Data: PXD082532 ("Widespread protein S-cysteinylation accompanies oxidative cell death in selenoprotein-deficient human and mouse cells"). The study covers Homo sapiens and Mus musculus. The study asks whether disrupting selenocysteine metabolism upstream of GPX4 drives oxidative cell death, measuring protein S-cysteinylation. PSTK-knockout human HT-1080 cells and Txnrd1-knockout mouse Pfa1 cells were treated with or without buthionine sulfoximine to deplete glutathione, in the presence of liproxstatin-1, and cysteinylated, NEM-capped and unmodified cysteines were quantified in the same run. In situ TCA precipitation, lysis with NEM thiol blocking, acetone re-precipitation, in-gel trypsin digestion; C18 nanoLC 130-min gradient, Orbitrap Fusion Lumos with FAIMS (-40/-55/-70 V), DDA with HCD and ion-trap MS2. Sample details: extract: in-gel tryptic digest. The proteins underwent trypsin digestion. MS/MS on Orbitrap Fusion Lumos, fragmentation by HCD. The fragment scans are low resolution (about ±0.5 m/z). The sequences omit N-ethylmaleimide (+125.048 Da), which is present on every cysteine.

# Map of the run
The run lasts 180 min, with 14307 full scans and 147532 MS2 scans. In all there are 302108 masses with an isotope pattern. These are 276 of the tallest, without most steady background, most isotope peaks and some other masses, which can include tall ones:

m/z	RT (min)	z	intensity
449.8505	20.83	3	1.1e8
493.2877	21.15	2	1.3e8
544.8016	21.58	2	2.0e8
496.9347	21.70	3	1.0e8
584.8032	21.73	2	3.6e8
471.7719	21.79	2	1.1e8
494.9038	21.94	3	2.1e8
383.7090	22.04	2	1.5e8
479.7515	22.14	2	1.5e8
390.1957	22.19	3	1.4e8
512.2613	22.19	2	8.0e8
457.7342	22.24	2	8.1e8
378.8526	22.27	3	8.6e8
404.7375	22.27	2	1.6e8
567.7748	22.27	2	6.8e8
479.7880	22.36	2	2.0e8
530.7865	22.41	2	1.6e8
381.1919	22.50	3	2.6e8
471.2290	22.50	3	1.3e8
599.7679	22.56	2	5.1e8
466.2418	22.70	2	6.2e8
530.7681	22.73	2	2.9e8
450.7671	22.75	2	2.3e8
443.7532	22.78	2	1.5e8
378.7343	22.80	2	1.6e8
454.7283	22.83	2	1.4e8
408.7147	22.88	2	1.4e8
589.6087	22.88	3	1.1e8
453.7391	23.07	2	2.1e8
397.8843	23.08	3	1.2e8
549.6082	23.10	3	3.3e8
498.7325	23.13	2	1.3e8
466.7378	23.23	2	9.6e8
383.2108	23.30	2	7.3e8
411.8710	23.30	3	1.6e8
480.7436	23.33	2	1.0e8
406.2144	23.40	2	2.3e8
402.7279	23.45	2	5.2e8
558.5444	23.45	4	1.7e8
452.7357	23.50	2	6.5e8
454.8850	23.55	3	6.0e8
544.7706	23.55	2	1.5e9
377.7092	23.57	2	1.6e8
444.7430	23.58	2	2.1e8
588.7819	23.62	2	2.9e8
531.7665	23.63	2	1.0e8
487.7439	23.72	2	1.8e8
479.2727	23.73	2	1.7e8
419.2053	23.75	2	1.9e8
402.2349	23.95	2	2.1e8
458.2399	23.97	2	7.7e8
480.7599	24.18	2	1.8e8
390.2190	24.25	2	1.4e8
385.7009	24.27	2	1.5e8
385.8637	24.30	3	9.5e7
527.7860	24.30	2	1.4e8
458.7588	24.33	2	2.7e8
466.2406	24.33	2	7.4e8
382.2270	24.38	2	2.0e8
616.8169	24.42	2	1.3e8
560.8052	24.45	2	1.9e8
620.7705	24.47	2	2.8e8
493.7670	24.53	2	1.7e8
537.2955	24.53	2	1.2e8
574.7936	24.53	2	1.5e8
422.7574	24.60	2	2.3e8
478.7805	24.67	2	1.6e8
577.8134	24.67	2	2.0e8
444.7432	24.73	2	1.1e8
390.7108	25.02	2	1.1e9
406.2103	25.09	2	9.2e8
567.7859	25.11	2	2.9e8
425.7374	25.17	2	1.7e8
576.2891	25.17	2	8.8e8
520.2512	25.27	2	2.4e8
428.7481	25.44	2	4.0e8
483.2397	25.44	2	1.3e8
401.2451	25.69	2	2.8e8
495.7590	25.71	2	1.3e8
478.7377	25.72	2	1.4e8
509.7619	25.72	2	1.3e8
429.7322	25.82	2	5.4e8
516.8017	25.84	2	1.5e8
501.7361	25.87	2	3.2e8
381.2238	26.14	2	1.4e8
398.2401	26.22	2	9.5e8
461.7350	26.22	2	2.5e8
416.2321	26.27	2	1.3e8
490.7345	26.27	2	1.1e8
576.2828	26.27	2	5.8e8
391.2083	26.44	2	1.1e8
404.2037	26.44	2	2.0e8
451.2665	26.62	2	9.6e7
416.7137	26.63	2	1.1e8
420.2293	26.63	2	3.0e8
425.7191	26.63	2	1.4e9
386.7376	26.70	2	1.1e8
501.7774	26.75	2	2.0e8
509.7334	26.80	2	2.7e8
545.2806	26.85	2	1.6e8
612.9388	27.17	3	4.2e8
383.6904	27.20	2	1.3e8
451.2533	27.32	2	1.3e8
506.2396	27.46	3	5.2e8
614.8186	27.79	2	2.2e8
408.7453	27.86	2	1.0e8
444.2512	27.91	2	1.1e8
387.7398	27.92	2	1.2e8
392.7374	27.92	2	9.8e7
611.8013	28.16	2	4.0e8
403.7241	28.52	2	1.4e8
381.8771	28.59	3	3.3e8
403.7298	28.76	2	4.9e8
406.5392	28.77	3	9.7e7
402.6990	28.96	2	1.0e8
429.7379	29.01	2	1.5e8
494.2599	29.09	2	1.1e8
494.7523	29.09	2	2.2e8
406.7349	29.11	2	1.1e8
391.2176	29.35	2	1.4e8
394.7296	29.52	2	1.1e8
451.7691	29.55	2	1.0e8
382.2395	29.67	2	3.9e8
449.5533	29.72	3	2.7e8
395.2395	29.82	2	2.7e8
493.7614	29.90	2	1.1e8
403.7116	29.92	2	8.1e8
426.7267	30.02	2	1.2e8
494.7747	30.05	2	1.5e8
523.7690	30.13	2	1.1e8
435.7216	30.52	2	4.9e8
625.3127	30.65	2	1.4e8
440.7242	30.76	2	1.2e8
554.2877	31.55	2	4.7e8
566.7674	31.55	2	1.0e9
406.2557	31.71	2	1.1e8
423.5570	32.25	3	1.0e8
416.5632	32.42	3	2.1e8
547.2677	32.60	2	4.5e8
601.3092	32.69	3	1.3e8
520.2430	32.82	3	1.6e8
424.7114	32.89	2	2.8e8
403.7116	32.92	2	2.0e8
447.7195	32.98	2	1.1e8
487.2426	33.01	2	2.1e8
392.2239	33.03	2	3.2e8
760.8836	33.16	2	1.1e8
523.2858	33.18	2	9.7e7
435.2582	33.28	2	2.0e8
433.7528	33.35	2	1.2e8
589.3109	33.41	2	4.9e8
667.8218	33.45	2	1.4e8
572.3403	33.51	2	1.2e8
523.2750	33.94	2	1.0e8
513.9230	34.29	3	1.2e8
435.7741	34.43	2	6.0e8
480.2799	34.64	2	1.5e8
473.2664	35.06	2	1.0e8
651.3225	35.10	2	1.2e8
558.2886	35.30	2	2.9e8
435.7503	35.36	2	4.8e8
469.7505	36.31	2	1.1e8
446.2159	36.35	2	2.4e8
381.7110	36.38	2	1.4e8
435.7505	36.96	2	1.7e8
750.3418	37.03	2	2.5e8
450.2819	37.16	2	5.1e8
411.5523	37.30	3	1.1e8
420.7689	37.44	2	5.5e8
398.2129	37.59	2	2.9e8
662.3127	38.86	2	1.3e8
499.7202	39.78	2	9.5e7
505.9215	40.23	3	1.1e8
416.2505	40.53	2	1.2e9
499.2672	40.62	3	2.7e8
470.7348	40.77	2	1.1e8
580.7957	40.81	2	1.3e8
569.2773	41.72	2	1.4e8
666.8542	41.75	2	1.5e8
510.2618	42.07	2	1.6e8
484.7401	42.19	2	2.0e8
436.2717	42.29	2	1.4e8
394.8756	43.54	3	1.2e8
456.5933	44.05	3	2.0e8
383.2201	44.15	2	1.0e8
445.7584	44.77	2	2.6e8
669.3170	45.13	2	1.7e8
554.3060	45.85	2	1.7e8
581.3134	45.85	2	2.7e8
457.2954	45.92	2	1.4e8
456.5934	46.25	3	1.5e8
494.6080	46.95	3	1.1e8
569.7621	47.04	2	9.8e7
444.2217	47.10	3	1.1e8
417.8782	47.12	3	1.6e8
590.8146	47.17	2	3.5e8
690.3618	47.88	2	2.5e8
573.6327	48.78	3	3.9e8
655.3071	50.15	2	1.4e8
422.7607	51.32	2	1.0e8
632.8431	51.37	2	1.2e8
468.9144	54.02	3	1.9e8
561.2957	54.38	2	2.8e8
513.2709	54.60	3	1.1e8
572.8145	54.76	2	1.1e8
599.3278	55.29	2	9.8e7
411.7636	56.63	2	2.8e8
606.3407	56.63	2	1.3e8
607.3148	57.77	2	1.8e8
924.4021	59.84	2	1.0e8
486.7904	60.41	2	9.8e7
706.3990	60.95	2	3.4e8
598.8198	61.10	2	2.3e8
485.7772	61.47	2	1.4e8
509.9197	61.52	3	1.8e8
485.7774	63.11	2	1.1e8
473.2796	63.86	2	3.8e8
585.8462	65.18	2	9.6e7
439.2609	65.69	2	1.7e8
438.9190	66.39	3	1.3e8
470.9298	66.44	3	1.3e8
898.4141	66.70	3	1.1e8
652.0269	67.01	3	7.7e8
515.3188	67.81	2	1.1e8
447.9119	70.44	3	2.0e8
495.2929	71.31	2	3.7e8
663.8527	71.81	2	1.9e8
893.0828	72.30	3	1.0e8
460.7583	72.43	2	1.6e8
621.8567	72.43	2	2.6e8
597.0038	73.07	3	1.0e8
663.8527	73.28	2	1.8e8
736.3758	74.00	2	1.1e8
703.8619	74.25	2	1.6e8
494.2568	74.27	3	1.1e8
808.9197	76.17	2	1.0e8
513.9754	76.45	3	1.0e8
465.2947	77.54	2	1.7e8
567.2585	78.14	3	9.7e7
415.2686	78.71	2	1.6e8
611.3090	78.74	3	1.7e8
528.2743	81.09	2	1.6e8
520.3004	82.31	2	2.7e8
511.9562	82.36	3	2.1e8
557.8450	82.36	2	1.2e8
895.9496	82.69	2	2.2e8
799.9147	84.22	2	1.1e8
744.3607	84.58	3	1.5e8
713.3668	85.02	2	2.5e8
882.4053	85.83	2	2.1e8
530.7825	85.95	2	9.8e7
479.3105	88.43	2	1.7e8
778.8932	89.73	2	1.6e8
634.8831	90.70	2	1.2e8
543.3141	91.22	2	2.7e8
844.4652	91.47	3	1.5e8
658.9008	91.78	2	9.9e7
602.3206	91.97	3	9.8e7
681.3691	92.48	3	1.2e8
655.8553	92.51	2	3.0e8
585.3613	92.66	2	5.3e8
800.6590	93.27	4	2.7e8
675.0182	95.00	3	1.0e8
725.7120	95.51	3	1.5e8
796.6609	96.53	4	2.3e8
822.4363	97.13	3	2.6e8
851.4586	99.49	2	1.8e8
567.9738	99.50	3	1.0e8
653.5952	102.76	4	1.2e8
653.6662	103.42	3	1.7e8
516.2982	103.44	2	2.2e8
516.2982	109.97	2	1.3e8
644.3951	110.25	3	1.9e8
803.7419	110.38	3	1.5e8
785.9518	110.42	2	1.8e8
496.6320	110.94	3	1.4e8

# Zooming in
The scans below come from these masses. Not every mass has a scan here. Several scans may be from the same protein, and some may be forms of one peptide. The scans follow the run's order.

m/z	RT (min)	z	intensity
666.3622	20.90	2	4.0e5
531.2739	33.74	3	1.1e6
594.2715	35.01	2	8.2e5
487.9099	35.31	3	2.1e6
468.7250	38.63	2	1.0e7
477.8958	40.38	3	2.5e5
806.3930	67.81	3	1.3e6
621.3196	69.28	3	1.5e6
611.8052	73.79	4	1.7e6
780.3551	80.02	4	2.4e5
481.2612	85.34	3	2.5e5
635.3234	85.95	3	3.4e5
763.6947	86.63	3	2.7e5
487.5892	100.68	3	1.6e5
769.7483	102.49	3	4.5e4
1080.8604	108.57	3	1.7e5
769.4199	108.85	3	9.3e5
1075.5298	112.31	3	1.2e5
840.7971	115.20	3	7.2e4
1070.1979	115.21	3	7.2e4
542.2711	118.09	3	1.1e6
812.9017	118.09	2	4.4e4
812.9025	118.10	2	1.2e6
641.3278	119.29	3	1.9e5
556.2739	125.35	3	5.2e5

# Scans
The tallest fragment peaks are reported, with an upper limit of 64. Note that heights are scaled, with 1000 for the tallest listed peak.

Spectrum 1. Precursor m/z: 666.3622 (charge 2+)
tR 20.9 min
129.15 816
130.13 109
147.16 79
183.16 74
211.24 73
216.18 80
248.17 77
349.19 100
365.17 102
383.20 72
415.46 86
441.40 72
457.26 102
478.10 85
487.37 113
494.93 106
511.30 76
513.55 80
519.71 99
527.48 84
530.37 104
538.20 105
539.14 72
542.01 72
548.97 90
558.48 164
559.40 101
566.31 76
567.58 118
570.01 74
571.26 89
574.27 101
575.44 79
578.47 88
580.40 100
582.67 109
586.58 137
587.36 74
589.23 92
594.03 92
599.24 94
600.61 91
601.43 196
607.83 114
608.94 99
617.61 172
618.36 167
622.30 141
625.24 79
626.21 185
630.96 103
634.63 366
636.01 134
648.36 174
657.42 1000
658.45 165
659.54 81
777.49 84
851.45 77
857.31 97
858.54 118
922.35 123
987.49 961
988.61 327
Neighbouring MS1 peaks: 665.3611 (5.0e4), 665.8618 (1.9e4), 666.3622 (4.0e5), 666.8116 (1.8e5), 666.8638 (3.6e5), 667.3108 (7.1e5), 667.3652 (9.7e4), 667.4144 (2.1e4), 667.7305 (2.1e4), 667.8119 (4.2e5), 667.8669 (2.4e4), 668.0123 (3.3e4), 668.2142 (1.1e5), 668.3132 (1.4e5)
Proposed peptide: ESKPLTAQQTTK 0.80 or other 0.20
Protein: Fibronectin (FN1, P02751, Homo sapiens), if the peptide is right
Ion assignments: [(147.16, "y1"), (248.17, "y2"), (349.19, "y3"), (777.49, "y7"), (987.49, "y9"), (558.48, "y10^2"), (129.15, "y1-H2O"), (538.20, "b5-NH3"), (657.42, "p-H2O^2"), (988.61, "y9 M+1")]

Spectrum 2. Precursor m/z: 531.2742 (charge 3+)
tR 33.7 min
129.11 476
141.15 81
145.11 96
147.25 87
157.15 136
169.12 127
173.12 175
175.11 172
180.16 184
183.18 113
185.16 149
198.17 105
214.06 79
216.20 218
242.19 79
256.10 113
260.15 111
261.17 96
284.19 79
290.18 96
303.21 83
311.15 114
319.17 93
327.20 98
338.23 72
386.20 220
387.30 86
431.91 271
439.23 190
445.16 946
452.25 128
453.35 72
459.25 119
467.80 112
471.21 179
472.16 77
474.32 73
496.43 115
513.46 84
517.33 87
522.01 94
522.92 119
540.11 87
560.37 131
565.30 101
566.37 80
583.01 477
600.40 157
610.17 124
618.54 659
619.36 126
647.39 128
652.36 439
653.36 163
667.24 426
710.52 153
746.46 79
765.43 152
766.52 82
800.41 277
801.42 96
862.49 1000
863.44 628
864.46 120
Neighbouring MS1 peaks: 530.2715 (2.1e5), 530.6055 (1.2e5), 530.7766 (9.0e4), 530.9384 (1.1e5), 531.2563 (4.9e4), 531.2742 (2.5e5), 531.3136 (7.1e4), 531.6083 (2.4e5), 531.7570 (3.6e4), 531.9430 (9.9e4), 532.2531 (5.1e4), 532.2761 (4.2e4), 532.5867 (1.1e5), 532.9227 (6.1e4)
Proposed peptide: GDSPASSKPISINYR 0.99
Protein: Fibronectin (FN1, P02751, Homo sapiens)
Ion assignments: [(175.11, "y1"), (338.23, "y2"), (452.25, "y3"), (565.30, "y4"), (652.36, "y5"), (765.43, "y6"), (862.49, "y7"), (431.91, "y7^2"), (583.01, "y10^2"), (618.54, "y11^2"), (667.24, "y12^2"), (445.16, "y12^3"), (710.52, "y13^2"), (474.32, "y13^3"), (173.12, "b2"), (260.15, "b3"), (471.21, "b10^2"), (157.15, "y1-H2O"), (242.19, "b3-H2O"), (145.11, "a2"), (653.36, "y5 M+1"), (766.52, "y6 M+1"), (863.44, "y7 M+1")]

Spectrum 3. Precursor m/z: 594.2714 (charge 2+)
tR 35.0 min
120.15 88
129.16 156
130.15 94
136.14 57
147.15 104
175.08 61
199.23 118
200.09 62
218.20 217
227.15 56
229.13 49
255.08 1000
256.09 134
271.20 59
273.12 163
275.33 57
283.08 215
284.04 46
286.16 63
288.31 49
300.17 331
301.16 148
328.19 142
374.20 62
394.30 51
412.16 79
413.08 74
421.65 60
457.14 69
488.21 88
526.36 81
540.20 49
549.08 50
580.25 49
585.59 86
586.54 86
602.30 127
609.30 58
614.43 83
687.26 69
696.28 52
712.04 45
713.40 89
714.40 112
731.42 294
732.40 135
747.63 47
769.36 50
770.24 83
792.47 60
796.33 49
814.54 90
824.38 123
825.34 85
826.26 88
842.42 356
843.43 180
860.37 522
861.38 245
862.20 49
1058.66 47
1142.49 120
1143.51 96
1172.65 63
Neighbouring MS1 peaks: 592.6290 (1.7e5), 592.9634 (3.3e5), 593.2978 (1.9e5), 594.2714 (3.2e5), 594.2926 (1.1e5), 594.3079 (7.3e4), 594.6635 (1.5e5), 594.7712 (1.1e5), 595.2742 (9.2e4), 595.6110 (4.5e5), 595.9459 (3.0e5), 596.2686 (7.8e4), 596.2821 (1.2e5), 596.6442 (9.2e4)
Proposed peptide: CVEENNGVAK 0.99
Protein: Neutral amino acid transporter B(0) (SLC1A5, Q15758, Homo sapiens)
Ion assignments: [(147.15, "y1"), (218.20, "y2"), (374.20, "y4"), (488.21, "y5"), (602.30, "y6"), (731.42, "y7"), (860.37, "y8"), (328.19, "b2"), (457.14, "b3"), (129.16, "y1-H2O"), (713.40, "y7-H2O"), (714.40, "y7-NH3"), (842.42, "y8-H2O"), (796.33, "b6-H2O"), (300.17, "a2"), (585.59, "p-H2O^2"), (732.40, "y7 M+1"), (861.38, "y8 M+1")]

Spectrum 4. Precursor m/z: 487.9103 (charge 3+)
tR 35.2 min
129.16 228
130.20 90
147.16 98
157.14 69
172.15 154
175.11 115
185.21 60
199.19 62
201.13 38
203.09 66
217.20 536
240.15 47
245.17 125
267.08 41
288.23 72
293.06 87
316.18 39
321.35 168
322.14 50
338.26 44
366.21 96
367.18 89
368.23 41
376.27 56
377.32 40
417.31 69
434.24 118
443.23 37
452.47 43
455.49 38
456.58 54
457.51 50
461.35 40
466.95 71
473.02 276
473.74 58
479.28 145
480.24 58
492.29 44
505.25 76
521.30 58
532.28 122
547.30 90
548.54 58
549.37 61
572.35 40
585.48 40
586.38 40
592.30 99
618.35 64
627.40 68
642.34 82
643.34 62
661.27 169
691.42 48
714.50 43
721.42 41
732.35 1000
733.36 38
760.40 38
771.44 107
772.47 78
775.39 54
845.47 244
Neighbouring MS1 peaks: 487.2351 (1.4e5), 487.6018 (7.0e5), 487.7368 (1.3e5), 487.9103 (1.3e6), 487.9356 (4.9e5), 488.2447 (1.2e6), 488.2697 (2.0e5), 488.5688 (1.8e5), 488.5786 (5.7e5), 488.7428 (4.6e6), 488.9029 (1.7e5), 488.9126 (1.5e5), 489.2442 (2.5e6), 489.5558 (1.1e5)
Proposed peptide: CHLLVEHETQK 0.99
Protein: STE20-like serine/threonine-protein kinase (SLK, Q9H2G2, Homo sapiens) (or a close relative)
Ion assignments: [(147.16, "y1"), (376.27, "y3"), (505.25, "y4"), (642.34, "y5"), (771.44, "y6"), (492.29, "y8^2"), (366.21, "b2"), (240.15, "b3^2"), (592.30, "b4"), (691.42, "b5"), (129.16, "y1-H2O"), (201.13, "a1"), (479.28, "b3 or b7^2")]

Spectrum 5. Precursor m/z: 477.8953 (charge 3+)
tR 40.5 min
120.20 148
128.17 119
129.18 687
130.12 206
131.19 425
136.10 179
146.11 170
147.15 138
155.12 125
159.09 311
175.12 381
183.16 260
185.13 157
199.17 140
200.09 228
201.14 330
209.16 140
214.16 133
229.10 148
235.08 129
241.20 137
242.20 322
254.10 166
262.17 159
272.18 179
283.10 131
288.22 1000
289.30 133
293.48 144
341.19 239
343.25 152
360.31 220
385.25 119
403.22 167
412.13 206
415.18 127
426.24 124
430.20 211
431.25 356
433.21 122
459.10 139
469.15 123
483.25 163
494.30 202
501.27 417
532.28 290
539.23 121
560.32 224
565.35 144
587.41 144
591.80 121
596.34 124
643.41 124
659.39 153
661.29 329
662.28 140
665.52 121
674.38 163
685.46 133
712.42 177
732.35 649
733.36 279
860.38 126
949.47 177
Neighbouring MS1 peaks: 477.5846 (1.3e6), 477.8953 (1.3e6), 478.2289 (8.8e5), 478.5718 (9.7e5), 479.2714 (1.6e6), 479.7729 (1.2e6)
Proposed peptide: SAEAAAAQAEEDLR 0.99
Protein: Torsin-4A (TOR4A, Q9NXH8, Homo sapiens)
Ion assignments: [(175.12, "y1"), (288.22, "y2"), (403.22, "y3"), (532.28, "y4"), (661.29, "y5"), (732.35, "y6"), (860.38, "y7"), (159.09, "b2"), (430.20, "b5"), (501.27, "b6"), (385.25, "y3-H2O"), (341.19, "b4-H2O"), (483.25, "b6-H2O"), (131.19, "a2"), (662.28, "y5 M+1"), (733.36, "y6 M+1")]

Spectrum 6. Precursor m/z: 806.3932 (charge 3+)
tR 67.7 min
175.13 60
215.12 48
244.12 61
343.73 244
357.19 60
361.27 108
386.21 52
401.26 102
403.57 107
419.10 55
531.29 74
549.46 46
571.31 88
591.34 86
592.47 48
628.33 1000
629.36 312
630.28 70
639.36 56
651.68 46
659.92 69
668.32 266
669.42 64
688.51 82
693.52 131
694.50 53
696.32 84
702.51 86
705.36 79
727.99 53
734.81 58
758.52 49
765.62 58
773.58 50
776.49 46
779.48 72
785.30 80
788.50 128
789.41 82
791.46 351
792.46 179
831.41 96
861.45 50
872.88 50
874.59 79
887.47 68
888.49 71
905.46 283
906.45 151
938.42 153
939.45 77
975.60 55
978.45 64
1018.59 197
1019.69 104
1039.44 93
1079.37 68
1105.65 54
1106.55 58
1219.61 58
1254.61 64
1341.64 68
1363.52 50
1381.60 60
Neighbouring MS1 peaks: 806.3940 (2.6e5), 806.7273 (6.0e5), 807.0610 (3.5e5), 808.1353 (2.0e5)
Proposed peptide: KDLYANTVLSGGTTM(ox)YPDIADR 0.99
Protein: Cytoskeletal beta-actin (Actb, O89054, Mus musculus)
Ion assignments: [(175.13, "y1"), (361.27, "y3"), (343.73, "y6^2"), (549.46, "y9^2"), (628.33, "y11^2"), (244.12, "b2"), (357.19, "b3"), (591.34, "b5"), (705.36, "b6"), (403.57, "b7^2"), (905.46, "b8"), (1018.59, "b9"), (1105.65, "b10"), (1219.61, "b12"), (785.30, "b15^2"), (571.31, "y5-H2O"), (668.32, "y6-H2O"), (831.41, "y7-H2O"), (978.45, "y8-H2O"), (1381.60, "y13-H2O"), (788.50, "b7-H2O"), (887.47, "b8-H2O"), (888.49, "b8-NH3"), (702.51, "b14-H2O^2"), (906.45, "b8 M+1"), (1019.69, "b9 M+1")]

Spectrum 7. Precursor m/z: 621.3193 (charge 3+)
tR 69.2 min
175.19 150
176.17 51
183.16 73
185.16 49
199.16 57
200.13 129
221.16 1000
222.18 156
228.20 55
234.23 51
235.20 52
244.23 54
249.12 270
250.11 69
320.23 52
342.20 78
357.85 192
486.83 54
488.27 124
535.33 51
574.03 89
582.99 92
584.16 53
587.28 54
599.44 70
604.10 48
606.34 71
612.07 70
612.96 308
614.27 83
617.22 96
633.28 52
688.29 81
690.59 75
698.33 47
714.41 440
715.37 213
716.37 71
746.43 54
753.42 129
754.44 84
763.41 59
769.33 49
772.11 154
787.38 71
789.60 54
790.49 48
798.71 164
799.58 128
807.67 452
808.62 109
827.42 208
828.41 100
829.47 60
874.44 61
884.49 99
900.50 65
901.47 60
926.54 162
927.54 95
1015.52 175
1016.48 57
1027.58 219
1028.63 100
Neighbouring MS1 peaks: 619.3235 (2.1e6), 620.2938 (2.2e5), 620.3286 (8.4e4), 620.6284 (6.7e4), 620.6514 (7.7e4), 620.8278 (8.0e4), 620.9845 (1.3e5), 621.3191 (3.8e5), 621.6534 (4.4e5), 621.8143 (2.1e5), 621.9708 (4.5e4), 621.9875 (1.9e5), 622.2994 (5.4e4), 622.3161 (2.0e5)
Proposed peptide: TFAYTNHTVLPEALER 0.99
Protein: Glycogen phosphorylase, liver form (PYGL, P06737, Homo sapiens)
Ion assignments: [(175.19, "y1"), (488.27, "y4"), (617.22, "y5"), (714.41, "y6"), (357.85, "y6^2"), (827.42, "y7"), (926.54, "y8"), (1027.58, "y9"), (582.99, "y10^2"), (690.59, "y12^2"), (772.11, "y13^2"), (807.67, "y14^2"), (249.12, "b2"), (320.23, "b3"), (698.33, "b6"), (688.29, "b12^2"), (614.27, "b11-H2O^2"), (221.16, "a2"), (715.37, "y6 M+1"), (828.41, "y7 M+1"), (927.54, "y8 M+1"), (1028.63, "y9 M+1")]

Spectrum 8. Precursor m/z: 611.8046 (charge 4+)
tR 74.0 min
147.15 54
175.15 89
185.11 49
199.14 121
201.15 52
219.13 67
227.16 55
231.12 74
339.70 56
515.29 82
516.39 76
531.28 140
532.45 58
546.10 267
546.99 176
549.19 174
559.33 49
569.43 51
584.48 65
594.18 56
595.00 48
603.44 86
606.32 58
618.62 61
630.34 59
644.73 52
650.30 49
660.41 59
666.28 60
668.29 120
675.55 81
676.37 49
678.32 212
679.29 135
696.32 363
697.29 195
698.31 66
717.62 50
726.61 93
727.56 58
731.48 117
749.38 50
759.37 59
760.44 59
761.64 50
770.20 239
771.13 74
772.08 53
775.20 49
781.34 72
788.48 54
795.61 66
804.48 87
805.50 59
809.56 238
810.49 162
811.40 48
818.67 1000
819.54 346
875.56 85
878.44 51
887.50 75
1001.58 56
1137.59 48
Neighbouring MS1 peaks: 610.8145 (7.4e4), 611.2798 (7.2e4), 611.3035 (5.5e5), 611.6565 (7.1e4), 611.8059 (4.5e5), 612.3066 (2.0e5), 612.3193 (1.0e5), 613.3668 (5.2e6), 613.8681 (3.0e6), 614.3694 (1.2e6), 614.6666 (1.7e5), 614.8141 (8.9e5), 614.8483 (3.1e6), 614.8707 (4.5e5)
Proposed peptide: unidentified

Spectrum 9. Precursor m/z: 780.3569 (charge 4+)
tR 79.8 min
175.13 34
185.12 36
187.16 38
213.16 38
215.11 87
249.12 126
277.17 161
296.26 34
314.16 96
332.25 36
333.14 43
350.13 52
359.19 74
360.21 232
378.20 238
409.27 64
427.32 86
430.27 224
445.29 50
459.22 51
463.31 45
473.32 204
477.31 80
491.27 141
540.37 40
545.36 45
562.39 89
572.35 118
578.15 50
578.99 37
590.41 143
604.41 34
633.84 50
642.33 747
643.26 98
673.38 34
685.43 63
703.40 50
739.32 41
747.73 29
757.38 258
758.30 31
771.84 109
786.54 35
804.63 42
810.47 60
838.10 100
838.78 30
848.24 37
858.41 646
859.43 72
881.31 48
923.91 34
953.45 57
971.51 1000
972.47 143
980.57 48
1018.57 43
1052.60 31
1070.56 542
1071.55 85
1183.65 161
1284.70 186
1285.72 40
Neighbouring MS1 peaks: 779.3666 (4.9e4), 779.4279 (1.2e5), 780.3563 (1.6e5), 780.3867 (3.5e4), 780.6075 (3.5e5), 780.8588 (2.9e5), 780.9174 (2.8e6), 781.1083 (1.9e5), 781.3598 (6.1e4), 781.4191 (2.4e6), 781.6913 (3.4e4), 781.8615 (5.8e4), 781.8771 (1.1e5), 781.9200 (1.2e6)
Proposed peptide: none found

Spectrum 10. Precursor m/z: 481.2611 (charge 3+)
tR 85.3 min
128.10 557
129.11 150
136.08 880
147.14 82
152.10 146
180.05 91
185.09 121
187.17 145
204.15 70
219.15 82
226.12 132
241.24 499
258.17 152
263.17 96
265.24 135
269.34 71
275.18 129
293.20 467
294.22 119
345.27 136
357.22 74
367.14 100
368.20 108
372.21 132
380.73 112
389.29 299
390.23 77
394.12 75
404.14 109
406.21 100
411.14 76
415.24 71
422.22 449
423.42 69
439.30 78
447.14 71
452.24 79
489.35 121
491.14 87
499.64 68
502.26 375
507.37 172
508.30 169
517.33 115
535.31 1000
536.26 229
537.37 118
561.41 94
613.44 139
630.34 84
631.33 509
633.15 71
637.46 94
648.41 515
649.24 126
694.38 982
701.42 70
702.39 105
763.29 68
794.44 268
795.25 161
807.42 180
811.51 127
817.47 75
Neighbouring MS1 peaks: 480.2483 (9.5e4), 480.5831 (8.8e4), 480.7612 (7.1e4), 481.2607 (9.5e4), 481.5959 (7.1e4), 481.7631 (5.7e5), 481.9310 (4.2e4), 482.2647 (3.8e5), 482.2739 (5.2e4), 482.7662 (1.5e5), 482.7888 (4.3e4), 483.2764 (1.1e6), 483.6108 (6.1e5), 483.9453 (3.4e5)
Proposed peptide: (ac)-HLEIIYEINQK 0.85 or other 0.15
Protein: Glycogen phosphorylase, liver form (PYGL, P06737, Homo sapiens)
Ion assignments: [(147.14, "y1"), (275.18, "y2"), (389.29, "y3"), (502.26, "y4"), (631.33, "y5"), (794.44, "y6"), (180.05, "b1"), (293.20, "b2"), (422.22, "b3"), (535.31, "b4"), (811.51, "b6"), (406.21, "b6^2"), (258.17, "y2-NH3"), (372.21, "y3-NH3"), (517.33, "b4-H2O"), (630.34, "b5-H2O"), (152.10, "a1"), (265.24, "a2"), (648.41, "b5 or b10^2"), (136.08, "Y immonium"), (390.23, "y3 M+1"), (536.26, "b4 M+1"), (795.25, "y6 M+1")]

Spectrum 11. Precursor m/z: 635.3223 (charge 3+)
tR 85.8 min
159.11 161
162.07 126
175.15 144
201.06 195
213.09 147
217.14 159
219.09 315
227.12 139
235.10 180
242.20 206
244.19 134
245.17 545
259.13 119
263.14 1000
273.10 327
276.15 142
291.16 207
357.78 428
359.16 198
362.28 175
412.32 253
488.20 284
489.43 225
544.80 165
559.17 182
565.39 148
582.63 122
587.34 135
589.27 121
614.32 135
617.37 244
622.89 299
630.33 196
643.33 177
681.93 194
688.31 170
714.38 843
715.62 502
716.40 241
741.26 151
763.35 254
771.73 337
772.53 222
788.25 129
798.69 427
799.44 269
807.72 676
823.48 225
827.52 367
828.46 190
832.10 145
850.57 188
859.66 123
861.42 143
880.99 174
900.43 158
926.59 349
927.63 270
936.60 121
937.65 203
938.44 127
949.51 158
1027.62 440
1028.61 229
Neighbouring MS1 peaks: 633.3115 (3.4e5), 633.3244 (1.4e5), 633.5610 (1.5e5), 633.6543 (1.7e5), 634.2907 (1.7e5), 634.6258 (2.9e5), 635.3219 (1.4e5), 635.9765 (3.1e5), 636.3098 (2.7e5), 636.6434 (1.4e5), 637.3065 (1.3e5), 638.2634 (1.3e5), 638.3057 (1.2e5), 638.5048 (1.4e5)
Relative to scan 7, the neutral mass is about 42.01 Da heavier. The peaks in common include that scan's y5, y6, y6^2, y7, y8, y9, y13^2 and y14^2. Shifted by that mass: that scan's b2 to 291.16, b3 to 362.28.
Proposed peptide: (ac)-TFAYTNHTVLPEALER 0.85 or other 0.15
Protein: Glycogen phosphorylase, liver form (PYGL, P06737, Homo sapiens)
Ion assignments: [(175.15, "y1"), (488.20, "y4"), (617.37, "y5"), (714.38, "y6"), (357.78, "y6^2"), (827.52, "y7"), (926.59, "y8"), (1027.62, "y9"), (771.73, "y13^2"), (807.72, "y14^2"), (880.99, "y15^2"), (291.16, "b2"), (362.28, "b3"), (273.10, "b2-H2O"), (263.14, "a2"), (828.46, "y7 M+1"), (1028.61, "y9 M+1")]

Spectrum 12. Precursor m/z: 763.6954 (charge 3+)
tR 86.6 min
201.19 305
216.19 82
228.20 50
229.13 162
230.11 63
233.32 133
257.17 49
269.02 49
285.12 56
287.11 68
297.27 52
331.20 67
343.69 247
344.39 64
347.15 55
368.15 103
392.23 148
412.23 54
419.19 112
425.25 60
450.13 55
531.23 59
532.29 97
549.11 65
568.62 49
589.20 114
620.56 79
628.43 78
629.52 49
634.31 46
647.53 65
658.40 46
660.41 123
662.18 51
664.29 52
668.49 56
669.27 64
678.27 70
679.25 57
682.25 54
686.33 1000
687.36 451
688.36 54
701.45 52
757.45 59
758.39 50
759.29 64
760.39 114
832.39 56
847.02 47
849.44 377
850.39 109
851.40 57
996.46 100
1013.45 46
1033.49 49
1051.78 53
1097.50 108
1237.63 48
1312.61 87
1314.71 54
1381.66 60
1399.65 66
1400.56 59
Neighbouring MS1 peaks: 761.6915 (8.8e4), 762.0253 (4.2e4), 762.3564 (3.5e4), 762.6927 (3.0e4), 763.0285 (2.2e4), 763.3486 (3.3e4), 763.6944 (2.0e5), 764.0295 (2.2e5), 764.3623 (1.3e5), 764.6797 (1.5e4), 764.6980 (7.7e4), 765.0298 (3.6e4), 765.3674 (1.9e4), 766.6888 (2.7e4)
Compared with scan 6, the neutral mass is about 128.09 Da lighter. Shared peaks include scan 6's y6^2 and y11^2. Moved by the same mass: scan 6's b3 to 229.13 (b2 here).
Proposed peptide: DLYANTVLSGGTTM(ox)YPDIADR 0.99
Protein: Cytoskeletal beta-actin (Actb, O89054, Mus musculus)
Ion assignments: [(589.20, "y5"), (686.33, "y6"), (343.69, "y6^2"), (849.44, "y7"), (425.25, "y7^2"), (996.46, "y8"), (1097.50, "y9"), (628.43, "y11^2"), (1312.61, "y12"), (1399.65, "y13"), (229.13, "b2"), (392.23, "b3"), (678.27, "b6"), (647.53, "b13^2"), (832.39, "y7-NH3"), (1381.66, "y13-H2O"), (660.41, "b6-H2O"), (759.29, "b7-H2O"), (760.39, "b7-NH3"), (201.19, "a2"), (687.36, "y6 M+1"), (850.39, "y7 M+1"), (1400.56, "y13 M+1")]

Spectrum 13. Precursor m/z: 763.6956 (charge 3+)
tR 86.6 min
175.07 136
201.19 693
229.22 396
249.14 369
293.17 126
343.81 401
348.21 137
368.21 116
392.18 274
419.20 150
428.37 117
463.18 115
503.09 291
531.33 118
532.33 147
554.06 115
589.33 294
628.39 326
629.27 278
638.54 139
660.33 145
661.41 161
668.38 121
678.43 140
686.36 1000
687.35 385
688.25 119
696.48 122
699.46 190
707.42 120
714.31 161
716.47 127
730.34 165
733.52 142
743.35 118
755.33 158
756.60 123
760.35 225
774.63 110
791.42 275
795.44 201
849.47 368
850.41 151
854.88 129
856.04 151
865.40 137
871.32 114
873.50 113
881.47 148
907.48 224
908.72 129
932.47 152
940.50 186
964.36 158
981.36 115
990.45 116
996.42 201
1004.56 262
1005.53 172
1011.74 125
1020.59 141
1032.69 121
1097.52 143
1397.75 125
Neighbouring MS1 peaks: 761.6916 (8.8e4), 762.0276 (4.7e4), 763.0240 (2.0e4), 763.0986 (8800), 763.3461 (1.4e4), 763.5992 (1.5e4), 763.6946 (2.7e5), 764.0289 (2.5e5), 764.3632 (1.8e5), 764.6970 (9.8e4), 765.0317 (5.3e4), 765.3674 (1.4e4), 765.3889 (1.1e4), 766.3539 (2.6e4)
The same precursor as scan 12 and at about the same time. Recurring here: that scan's b6, y5, y6, y6^2, y7, y8, y9 and y11^2.
Proposed peptide: DLYANTVLSGGTTM(ox)YPDIADR 0.99
Protein: Cytoskeletal beta-actin (Actb, O89054, Mus musculus)
Ion assignments: [(175.07, "y1"), (589.33, "y5"), (686.36, "y6"), (343.81, "y6^2"), (849.47, "y7"), (996.42, "y8"), (1097.52, "y9"), (628.39, "y11^2"), (229.22, "b2"), (392.18, "b3"), (463.18, "b4"), (678.43, "b6"), (668.38, "y6-H2O"), (940.50, "y18-H2O^2"), (660.33, "b6-H2O"), (760.35, "b7-NH3"), (873.50, "b8-NH3"), (638.54, "b13-H2O^2"), (201.19, "a2"), (687.35, "y6 M+1"), (850.41, "y7 M+1")]

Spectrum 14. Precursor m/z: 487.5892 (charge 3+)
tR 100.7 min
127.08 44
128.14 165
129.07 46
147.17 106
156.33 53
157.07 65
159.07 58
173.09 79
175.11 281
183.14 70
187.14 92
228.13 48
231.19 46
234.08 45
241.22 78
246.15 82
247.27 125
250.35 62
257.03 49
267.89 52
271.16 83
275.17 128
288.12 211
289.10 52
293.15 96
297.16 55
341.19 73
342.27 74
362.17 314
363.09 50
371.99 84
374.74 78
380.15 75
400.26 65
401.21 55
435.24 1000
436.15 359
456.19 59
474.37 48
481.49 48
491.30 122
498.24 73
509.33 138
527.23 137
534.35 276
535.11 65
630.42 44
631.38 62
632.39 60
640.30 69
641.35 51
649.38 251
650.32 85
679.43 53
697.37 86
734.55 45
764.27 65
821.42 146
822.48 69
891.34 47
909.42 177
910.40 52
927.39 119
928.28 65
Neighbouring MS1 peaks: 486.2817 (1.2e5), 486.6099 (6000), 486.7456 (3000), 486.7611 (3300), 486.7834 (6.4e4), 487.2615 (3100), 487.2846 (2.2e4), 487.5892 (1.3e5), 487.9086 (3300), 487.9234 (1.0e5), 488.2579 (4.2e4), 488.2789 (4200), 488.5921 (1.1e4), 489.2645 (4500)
Proposed peptide: (ac)-LHSFLGDDVFLR 0.90
Protein: Glycogen phosphorylase, liver form (PYGL, P06737, Homo sapiens)
Ion assignments: [(175.11, "y1"), (288.12, "y2"), (435.24, "y3"), (534.35, "y4"), (649.38, "y5"), (821.42, "y7"), (293.15, "b2"), (147.17, "b2^2"), (380.15, "b3"), (527.23, "b4"), (640.30, "b5"), (697.37, "b6"), (927.39, "b8"), (157.07, "y1-H2O"), (271.16, "y2-NH3"), (631.38, "y5-H2O"), (275.17, "b2-H2O"), (362.17, "b3-H2O"), (509.33, "b4-H2O"), (909.42, "b8-H2O"), (128.14, "a1"), (363.09, "b3-H2O M+1"), (436.15, "y3 M+1"), (650.32, "y5 M+1"), (822.48, "y7 M+1"), (910.40, "b8-H2O M+1"), (928.28, "b8 M+1")]

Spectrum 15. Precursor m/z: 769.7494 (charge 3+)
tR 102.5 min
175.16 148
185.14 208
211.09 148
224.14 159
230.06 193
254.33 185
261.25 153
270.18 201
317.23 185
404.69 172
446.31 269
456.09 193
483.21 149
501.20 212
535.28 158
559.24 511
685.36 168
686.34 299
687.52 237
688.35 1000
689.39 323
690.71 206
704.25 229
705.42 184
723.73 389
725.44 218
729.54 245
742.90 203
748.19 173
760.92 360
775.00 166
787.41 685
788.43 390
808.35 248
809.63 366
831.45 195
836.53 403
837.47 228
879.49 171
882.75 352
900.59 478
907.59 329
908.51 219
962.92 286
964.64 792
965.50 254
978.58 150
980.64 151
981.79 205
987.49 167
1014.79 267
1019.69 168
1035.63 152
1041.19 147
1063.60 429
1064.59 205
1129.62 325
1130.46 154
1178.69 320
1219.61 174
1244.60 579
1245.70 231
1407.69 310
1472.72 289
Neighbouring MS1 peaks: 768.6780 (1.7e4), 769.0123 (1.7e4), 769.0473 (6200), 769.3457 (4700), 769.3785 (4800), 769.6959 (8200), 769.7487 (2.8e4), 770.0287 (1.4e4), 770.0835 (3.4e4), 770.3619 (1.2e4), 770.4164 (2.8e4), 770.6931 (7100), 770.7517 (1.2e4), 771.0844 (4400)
Proposed peptide: RPGLEGLLAGVDN(deam)NLVELEAAR 0.55 or RPGLEGLLAGVDNN(deam)LVELEAAR 0.45
Protein: E3 ubiquitin-protein ligase TRIM56 (TRIM56, Q9BRZ2, Homo sapiens)
Ion assignments, assuming the first: [(175.16, "y1"), (317.23, "y3"), (446.31, "y4"), (559.24, "y5"), (688.35, "y6"), (787.41, "y7"), (900.59, "y8"), (1129.62, "y10"), (1244.60, "y11"), (254.33, "b2"), (836.53, "b8"), (907.59, "b9"), (964.64, "b10"), (1063.60, "b11"), (1178.69, "b12"), (1407.69, "b14"), (704.25, "b14^2"), (760.92, "b15^2"), (535.28, "b5-H2O"), (689.39, "y6 M+1"), (788.43, "y7 M+1"), (837.47, "b8 M+1"), (908.51, "b9 M+1"), (965.50, "b10 M+1"), (1064.59, "b11 M+1"), (1130.46, "y10 M+1"), (1245.70, "y11 M+1")]

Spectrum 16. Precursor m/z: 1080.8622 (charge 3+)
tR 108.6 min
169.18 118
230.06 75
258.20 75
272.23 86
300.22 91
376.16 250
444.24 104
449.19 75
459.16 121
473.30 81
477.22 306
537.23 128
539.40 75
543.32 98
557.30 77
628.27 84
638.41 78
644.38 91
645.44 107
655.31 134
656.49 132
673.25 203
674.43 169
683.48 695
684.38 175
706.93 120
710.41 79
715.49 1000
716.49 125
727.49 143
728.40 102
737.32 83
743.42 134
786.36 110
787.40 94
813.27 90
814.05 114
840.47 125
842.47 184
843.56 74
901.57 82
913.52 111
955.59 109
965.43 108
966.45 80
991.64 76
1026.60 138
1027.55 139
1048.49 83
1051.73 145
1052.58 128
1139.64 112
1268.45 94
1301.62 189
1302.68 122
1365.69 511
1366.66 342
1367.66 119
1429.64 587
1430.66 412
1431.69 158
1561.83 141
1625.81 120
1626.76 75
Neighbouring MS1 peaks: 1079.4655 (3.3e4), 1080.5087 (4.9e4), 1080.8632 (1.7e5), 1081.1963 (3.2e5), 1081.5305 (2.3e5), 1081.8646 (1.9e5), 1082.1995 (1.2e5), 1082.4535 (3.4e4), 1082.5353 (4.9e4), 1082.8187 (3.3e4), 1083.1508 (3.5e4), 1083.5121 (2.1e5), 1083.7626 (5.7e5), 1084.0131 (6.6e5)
Proposed peptide: WIDTQVVLALPYDTPVPGYM(ox)NNTVNTM(ox)R 0.90
Protein: Glycogen phosphorylase, liver form (PYGL, P06737, Homo sapiens)
Ion assignments: [(537.23, "y4"), (737.32, "y6"), (965.43, "y8"), (638.41, "y10^2"), (1429.64, "y12"), (715.49, "y12^2"), (1625.81, "y14"), (813.27, "y14^2"), (1051.73, "y18^2"), (300.22, "b2"), (644.38, "b5"), (743.42, "b6"), (842.47, "b7"), (955.59, "b8"), (1026.60, "b9"), (1139.64, "b10"), (272.23, "a2"), (843.56, "b7 M+1"), (966.45, "y8 M+1"), (1430.66, "y12 M+1"), (1626.76, "y14 M+1")]

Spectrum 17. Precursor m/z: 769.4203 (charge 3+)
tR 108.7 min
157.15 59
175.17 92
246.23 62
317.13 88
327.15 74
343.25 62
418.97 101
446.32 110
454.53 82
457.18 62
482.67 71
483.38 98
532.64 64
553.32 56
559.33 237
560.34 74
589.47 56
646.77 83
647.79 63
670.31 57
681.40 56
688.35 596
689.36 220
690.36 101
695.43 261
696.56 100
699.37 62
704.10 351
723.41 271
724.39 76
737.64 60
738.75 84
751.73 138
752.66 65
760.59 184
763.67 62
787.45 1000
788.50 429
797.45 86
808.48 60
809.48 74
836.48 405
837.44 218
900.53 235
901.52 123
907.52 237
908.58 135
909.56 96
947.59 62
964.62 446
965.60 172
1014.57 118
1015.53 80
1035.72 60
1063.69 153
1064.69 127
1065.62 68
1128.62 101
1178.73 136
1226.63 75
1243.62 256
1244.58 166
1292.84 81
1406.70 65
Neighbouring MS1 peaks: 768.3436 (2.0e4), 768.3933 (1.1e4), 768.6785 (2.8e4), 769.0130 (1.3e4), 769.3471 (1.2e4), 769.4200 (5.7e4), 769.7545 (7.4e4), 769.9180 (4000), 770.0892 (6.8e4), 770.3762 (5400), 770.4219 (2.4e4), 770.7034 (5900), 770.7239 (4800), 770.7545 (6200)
Proposed peptide: RPGLEGLLAGVDNNLVELEAAR 0.99
Protein: E3 ubiquitin-protein ligase TRIM56 (TRIM56, Q9BRZ2, Homo sapiens)
Ion assignments: [(175.17, "y1"), (246.23, "y2"), (317.13, "y3"), (446.32, "y4"), (559.33, "y5"), (688.35, "y6"), (787.45, "y7"), (900.53, "y8"), (1014.57, "y9"), (1128.62, "y10"), (1243.62, "y11"), (553.32, "b5"), (723.41, "b7"), (836.48, "b8"), (418.97, "b8^2"), (907.52, "b9"), (454.53, "b9^2"), (964.62, "b10"), (1063.69, "b11"), (1178.73, "b12"), (1292.84, "b13"), (646.77, "b13^2"), (1406.70, "b14"), (704.10, "b14^2"), (760.59, "b15^2"), (157.15, "y1-H2O"), (670.31, "y6-H2O"), (1226.63, "y11-NH3"), (947.59, "b10-NH3"), (808.48, "a8"), (763.67, "p-H2O^3"), (560.34, "y5 M+1"), (689.36, "y6 M+1"), (724.39, "b7 M+1"), (788.50, "y7 M+1"), (837.44, "b8 M+1"), (901.52, "y8 M+1"), (908.58, "b9 M+1"), (965.60, "b10 M+1"), (1015.53, "y9 M+1"), (1064.69, "b11 M+1"), (1244.58, "y11 M+1")]

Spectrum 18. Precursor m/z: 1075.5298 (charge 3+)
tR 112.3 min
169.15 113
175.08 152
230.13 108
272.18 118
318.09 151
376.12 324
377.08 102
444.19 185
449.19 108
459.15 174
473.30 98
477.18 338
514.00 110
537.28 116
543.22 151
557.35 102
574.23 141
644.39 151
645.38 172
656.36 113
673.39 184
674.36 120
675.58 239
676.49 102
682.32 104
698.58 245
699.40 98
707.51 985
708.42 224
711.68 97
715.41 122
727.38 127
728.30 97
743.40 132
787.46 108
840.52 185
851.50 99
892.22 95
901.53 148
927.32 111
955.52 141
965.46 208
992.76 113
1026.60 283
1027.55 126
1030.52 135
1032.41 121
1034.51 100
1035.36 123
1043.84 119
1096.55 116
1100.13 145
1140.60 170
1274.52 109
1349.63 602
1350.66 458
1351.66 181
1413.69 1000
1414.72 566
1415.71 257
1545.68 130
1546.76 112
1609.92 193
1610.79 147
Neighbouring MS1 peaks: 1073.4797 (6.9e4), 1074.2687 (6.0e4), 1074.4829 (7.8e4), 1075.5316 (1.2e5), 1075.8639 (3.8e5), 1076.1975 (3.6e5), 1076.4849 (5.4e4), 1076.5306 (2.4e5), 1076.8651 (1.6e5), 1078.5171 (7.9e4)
Relative to scan 16, this peptide measures about 16.00 Da lighter. Recurring here: that scan's b5, b6, b9, y4 and y8. Moved by the same mass, divided by the ion's charge: that scan's y12 to 1413.69, y12^2 to 707.51, y14 to 1609.92, y18^2 to 1043.84.
Proposed peptide: WIDTQVVLALPYDTPVPGYMNNTVNTM(ox)R 0.90
Protein: Glycogen phosphorylase, liver form (PYGL, P06737, Homo sapiens)
Ion assignments: [(175.08, "y1"), (537.28, "y4"), (851.50, "y7"), (965.46, "y8"), (1096.55, "y9"), (1413.69, "y12"), (707.51, "y12^2"), (1609.92, "y14"), (1043.84, "y18^2"), (1100.13, "y19^2"), (644.39, "b5"), (743.40, "b6"), (1026.60, "b9"), (514.00, "b9^2"), (1034.51, "y18-H2O^2"), (272.18, "a2"), (715.41, "a6"), (1027.55, "b9 M+1"), (1414.72, "y12 M+1"), (1610.79, "y14 M+1")]

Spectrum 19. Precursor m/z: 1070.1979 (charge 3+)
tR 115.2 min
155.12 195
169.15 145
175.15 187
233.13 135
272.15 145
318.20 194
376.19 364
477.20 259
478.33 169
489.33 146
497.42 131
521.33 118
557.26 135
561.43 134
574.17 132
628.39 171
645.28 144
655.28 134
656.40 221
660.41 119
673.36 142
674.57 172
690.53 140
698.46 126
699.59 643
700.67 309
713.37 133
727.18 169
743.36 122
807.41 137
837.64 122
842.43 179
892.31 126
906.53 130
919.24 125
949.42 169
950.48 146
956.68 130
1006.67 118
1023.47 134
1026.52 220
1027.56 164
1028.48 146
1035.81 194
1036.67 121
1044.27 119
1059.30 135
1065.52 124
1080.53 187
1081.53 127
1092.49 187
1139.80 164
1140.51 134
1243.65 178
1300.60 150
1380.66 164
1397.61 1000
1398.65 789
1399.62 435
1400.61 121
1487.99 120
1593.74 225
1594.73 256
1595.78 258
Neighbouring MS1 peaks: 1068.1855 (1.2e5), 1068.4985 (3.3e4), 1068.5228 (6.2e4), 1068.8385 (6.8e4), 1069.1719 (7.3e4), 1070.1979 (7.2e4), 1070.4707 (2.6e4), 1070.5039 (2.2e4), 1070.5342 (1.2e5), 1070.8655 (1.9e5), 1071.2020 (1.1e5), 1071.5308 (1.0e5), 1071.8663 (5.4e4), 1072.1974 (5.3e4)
Compared with scan 18, the neutral mass is about 16.00 Da lighter. Shared peaks include scan 18's b6, b9 and y1. Moved by the same mass, divided by the ion's charge: scan 18's y4 to 521.33, y8 to 949.42, y9 to 1080.53, y12 to 1397.61, y12^2 to 699.59.
Proposed peptide: WIDTQVVLALPYDTPVPGYMNNTVNTMR 0.90
Protein: Glycogen phosphorylase, liver form (PYGL, P06737, Homo sapiens)
Ion assignments: [(175.15, "y1"), (521.33, "y4"), (949.42, "y8"), (1080.53, "y9"), (1243.65, "y10"), (1300.60, "y11"), (1397.61, "y12"), (699.59, "y12^2"), (1593.74, "y14"), (1035.81, "y18^2"), (1092.49, "y19^2"), (743.36, "b6"), (842.43, "b7"), (1026.52, "b9"), (906.53, "b16^2"), (1065.52, "b19^2"), (272.15, "a2"), (1027.56, "b9 M+1"), (1081.53, "y9 M+1"), (1398.65, "y12 M+1"), (1594.73, "y14 M+1")]

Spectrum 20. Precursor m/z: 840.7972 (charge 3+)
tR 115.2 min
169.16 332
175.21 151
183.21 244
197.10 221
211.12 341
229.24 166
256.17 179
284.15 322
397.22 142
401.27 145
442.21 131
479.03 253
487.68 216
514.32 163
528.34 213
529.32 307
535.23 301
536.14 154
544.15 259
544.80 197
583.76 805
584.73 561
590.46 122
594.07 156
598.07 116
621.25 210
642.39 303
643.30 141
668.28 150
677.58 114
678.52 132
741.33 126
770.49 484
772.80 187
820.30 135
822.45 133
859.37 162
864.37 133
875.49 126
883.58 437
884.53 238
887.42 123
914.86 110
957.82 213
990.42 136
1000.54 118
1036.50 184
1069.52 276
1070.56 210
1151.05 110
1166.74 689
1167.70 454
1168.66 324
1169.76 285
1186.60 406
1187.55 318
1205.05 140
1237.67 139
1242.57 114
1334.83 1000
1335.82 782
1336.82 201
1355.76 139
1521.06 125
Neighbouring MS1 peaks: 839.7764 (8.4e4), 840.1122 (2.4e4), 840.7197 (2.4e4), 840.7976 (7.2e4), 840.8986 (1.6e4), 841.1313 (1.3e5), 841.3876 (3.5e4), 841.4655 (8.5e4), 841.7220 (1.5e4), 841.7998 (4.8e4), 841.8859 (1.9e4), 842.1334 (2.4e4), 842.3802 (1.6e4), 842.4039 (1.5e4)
Proposed peptide: LPVEFNYHSVPAPWLQIQLLR 0.99
Protein: AP-4 complex subunit epsilon-1 (AP4E1, Q9UPM8, Homo sapiens)
Ion assignments: [(175.21, "y1"), (401.27, "y3"), (529.32, "y4"), (642.39, "y5"), (770.49, "y6"), (883.58, "y7"), (442.21, "y7^2"), (1166.74, "y9"), (583.76, "y9^2"), (1237.67, "y10"), (1334.83, "y11"), (668.28, "y11^2"), (211.12, "b2"), (1000.54, "b8"), (1186.60, "b10"), (594.07, "b10^2"), (183.21, "a2"), (535.23, "y8^2 or b9-H2O^2"), (1069.52, "b9-H2O or y8"), (643.30, "y5 M+1"), (884.53, "y7 M+1"), (1167.70, "y9 M+1"), (1187.55, "b10 M+1"), (1335.82, "y11 M+1")]

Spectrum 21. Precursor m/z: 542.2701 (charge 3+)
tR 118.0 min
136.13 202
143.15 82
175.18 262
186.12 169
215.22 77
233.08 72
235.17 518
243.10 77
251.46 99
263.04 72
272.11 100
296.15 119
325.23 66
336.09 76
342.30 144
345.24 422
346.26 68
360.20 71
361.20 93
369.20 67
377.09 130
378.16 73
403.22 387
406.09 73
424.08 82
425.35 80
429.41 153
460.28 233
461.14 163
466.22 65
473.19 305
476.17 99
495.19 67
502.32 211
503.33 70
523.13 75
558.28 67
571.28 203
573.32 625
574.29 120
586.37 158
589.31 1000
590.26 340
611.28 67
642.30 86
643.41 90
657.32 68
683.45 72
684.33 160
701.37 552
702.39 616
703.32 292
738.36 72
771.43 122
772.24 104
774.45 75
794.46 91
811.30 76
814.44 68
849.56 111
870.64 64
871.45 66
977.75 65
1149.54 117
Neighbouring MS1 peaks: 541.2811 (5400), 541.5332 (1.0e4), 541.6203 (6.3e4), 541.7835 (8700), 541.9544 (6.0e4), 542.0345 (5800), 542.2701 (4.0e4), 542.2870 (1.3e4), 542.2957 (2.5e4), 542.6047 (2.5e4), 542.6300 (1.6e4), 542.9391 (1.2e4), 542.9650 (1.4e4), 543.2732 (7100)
Proposed peptide: DFNVGDYIQAVLDR 0.99
Protein: Glycogen phosphorylase, liver form (PYGL, P06737, Homo sapiens)
Ion assignments: [(175.18, "y1"), (403.22, "y3"), (502.32, "y4"), (573.32, "y5"), (701.37, "y6"), (814.44, "y7"), (1149.54, "y10"), (263.04, "b2"), (377.09, "b3"), (476.17, "b4"), (811.30, "b7"), (406.09, "b7^2"), (272.11, "y2-H2O"), (683.45, "y6-H2O"), (684.33, "y6-NH3"), (360.20, "b3-NH3"), (235.17, "a2"), (136.13, "Y immonium"), (503.33, "y4 M+1"), (574.29, "y5 M+1")]

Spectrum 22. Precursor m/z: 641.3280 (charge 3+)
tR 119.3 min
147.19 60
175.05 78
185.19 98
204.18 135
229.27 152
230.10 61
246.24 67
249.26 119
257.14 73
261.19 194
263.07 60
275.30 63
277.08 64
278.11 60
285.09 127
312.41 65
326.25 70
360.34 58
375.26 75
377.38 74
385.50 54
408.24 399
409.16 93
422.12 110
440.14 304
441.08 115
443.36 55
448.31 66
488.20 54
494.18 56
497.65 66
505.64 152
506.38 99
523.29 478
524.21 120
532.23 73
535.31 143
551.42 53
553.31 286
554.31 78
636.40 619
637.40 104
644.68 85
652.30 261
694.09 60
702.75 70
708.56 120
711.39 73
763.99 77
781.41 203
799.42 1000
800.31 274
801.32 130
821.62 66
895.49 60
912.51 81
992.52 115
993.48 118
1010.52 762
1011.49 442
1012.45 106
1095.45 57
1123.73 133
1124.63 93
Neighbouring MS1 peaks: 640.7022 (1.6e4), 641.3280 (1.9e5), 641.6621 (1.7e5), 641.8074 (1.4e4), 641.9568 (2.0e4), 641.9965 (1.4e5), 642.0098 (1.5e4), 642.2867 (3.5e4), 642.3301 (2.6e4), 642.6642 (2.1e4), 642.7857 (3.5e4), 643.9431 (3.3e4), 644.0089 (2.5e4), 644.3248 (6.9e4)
Proposed peptide: (ac)-IFHIVENDLYIDFGGK 0.45 or other 0.55
Protein: Small ribosomal subunit protein bS1m (MRPS28, Q9Y2Q9, Homo sapiens), if the peptide is right
Ion assignments: [(147.19, "y1"), (204.18, "y2"), (261.19, "y3"), (408.24, "y4"), (523.29, "y5"), (636.40, "y6"), (799.42, "y7"), (912.51, "y8"), (440.14, "b3"), (553.31, "b4"), (277.08, "b4^2"), (652.30, "b5"), (781.41, "b6"), (895.49, "b7"), (1010.52, "b8"), (1123.73, "b9"), (285.09, "b2-H2O"), (535.31, "b4-H2O"), (992.52, "b8-H2O"), (993.48, "b8-NH3"), (409.16, "y4 M+1"), (441.08, "b3 M+1"), (524.21, "y5 M+1"), (554.31, "b4 M+1"), (637.40, "y6 M+1"), (800.31, "y7 M+1"), (1011.49, "b8 M+1"), (1124.63, "b9 M+1")]

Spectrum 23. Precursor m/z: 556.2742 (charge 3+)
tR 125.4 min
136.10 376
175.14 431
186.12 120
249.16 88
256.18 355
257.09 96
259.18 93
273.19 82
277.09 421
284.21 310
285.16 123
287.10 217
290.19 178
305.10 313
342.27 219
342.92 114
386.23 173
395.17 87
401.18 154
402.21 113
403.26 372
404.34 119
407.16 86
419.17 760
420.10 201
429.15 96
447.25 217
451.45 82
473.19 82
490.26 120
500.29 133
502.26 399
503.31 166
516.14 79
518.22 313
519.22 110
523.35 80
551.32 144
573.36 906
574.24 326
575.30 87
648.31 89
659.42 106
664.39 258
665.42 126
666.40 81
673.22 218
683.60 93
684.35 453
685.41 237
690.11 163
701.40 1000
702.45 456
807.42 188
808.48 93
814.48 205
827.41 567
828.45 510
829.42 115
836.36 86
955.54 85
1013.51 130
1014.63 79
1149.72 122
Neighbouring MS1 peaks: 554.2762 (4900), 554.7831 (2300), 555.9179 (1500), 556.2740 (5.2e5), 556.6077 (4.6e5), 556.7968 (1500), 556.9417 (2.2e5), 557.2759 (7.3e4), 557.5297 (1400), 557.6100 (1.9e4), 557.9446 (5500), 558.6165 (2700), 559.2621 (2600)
Against scan 21, this peptide measures about 42.01 Da heavier. Shared peaks include scan 21's y1, y3, y4, y5, y6, y7 and y10. Shifted by that mass: scan 21's b2 to 305.10, b3 to 419.17, b4 to 518.22.
Proposed peptide: (ac)-DFNVGDYIQAVLDR 0.60 or other 0.40
Protein: Glycogen phosphorylase, liver form (PYGL, P06737, Homo sapiens), if the peptide is right
Ion assignments: [(175.14, "y1"), (290.19, "y2"), (403.26, "y3"), (502.26, "y4"), (573.36, "y5"), (701.40, "y6"), (814.48, "y7"), (1149.72, "y10"), (305.10, "b2"), (419.17, "b3"), (518.22, "b4"), (386.23, "y3-NH3"), (684.35, "y6-NH3"), (401.18, "b3-H2O"), (500.29, "b4-H2O"), (673.22, "b6-NH3"), (836.36, "b7-NH3"), (277.09, "a2"), (490.26, "a4"), (287.10, "b2-H2O or y5^2"), (136.10, "Y immonium"), (404.34, "y3 M+1"), (420.10, "b3 M+1"), (503.31, "y4 M+1"), (519.22, "b4 M+1"), (574.24, "y5 M+1"), (685.41, "y6-NH3 M+1"), (702.45, "y6 M+1")]

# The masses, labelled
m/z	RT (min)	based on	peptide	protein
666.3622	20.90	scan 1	ESKPLTAQQTTK (uncertain)	FN1, if the peptide is right
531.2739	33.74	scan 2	GDSPASSKPISINYR	FN1
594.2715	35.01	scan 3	CVEENNGVAK	SLC1A5
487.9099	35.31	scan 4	CHLLVEHETQK	SLK (or a close relative)
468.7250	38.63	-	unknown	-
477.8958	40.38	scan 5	SAEAAAAQAEEDLR	TOR4A
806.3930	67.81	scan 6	KDLYANTVLSGGTTM(ox)YPDIADR	Actb
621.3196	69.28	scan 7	TFAYTNHTVLPEALER	PYGL
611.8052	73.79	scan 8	unknown	-
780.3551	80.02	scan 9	unknown	-
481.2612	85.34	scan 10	(ac)-HLEIIYEINQK	PYGL
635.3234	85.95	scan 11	(ac)-TFAYTNHTVLPEALER	PYGL
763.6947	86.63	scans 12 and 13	DLYANTVLSGGTTM(ox)YPDIADR	Actb
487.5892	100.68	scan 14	(ac)-LHSFLGDDVFLR	PYGL
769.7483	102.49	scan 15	RPGLEGLLAGVDN(deam)NLVELEAAR (site uncertain)	TRIM56
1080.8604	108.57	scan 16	WIDTQVVLALPYDTPVPGYM(ox)NNTVNTM(ox)R	PYGL
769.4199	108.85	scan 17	RPGLEGLLAGVDNNLVELEAAR	TRIM56
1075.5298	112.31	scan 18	WIDTQVVLALPYDTPVPGYMNNTVNTM(ox)R	PYGL
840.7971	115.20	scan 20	LPVEFNYHSVPAPWLQIQLLR	AP4E1
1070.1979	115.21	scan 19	WIDTQVVLALPYDTPVPGYMNNTVNTMR	PYGL
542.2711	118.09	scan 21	DFNVGDYIQAVLDR	PYGL
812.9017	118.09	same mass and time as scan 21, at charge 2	DFNVGDYIQAVLDR	PYGL
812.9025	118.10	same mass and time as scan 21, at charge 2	DFNVGDYIQAVLDR	PYGL
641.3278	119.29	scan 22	(ac)-IFHIVENDLYIDFGGK (only a guess)	MRPS28, if the peptide is right
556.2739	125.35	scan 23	(ac)-DFNVGDYIQAVLDR (uncertain)	PYGL, if the peptide is right

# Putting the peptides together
- Scans 6, 12 and 13: 2 peptides of Cytoskeletal beta-actin (Actb, O89054, Mus musculus). These scans cover residues 100-121 of its 136 residues.
- Scans 7, 10, 11, 14, 16, 18, 19 and 21: 5 peptides of Glycogen phosphorylase, liver form (PYGL, P06737, Homo sapiens). These scans cover residues 216-243, 257-270, 372-387, 400-410 and 522-533 of its 847 residues. Scan 23 may belong here too.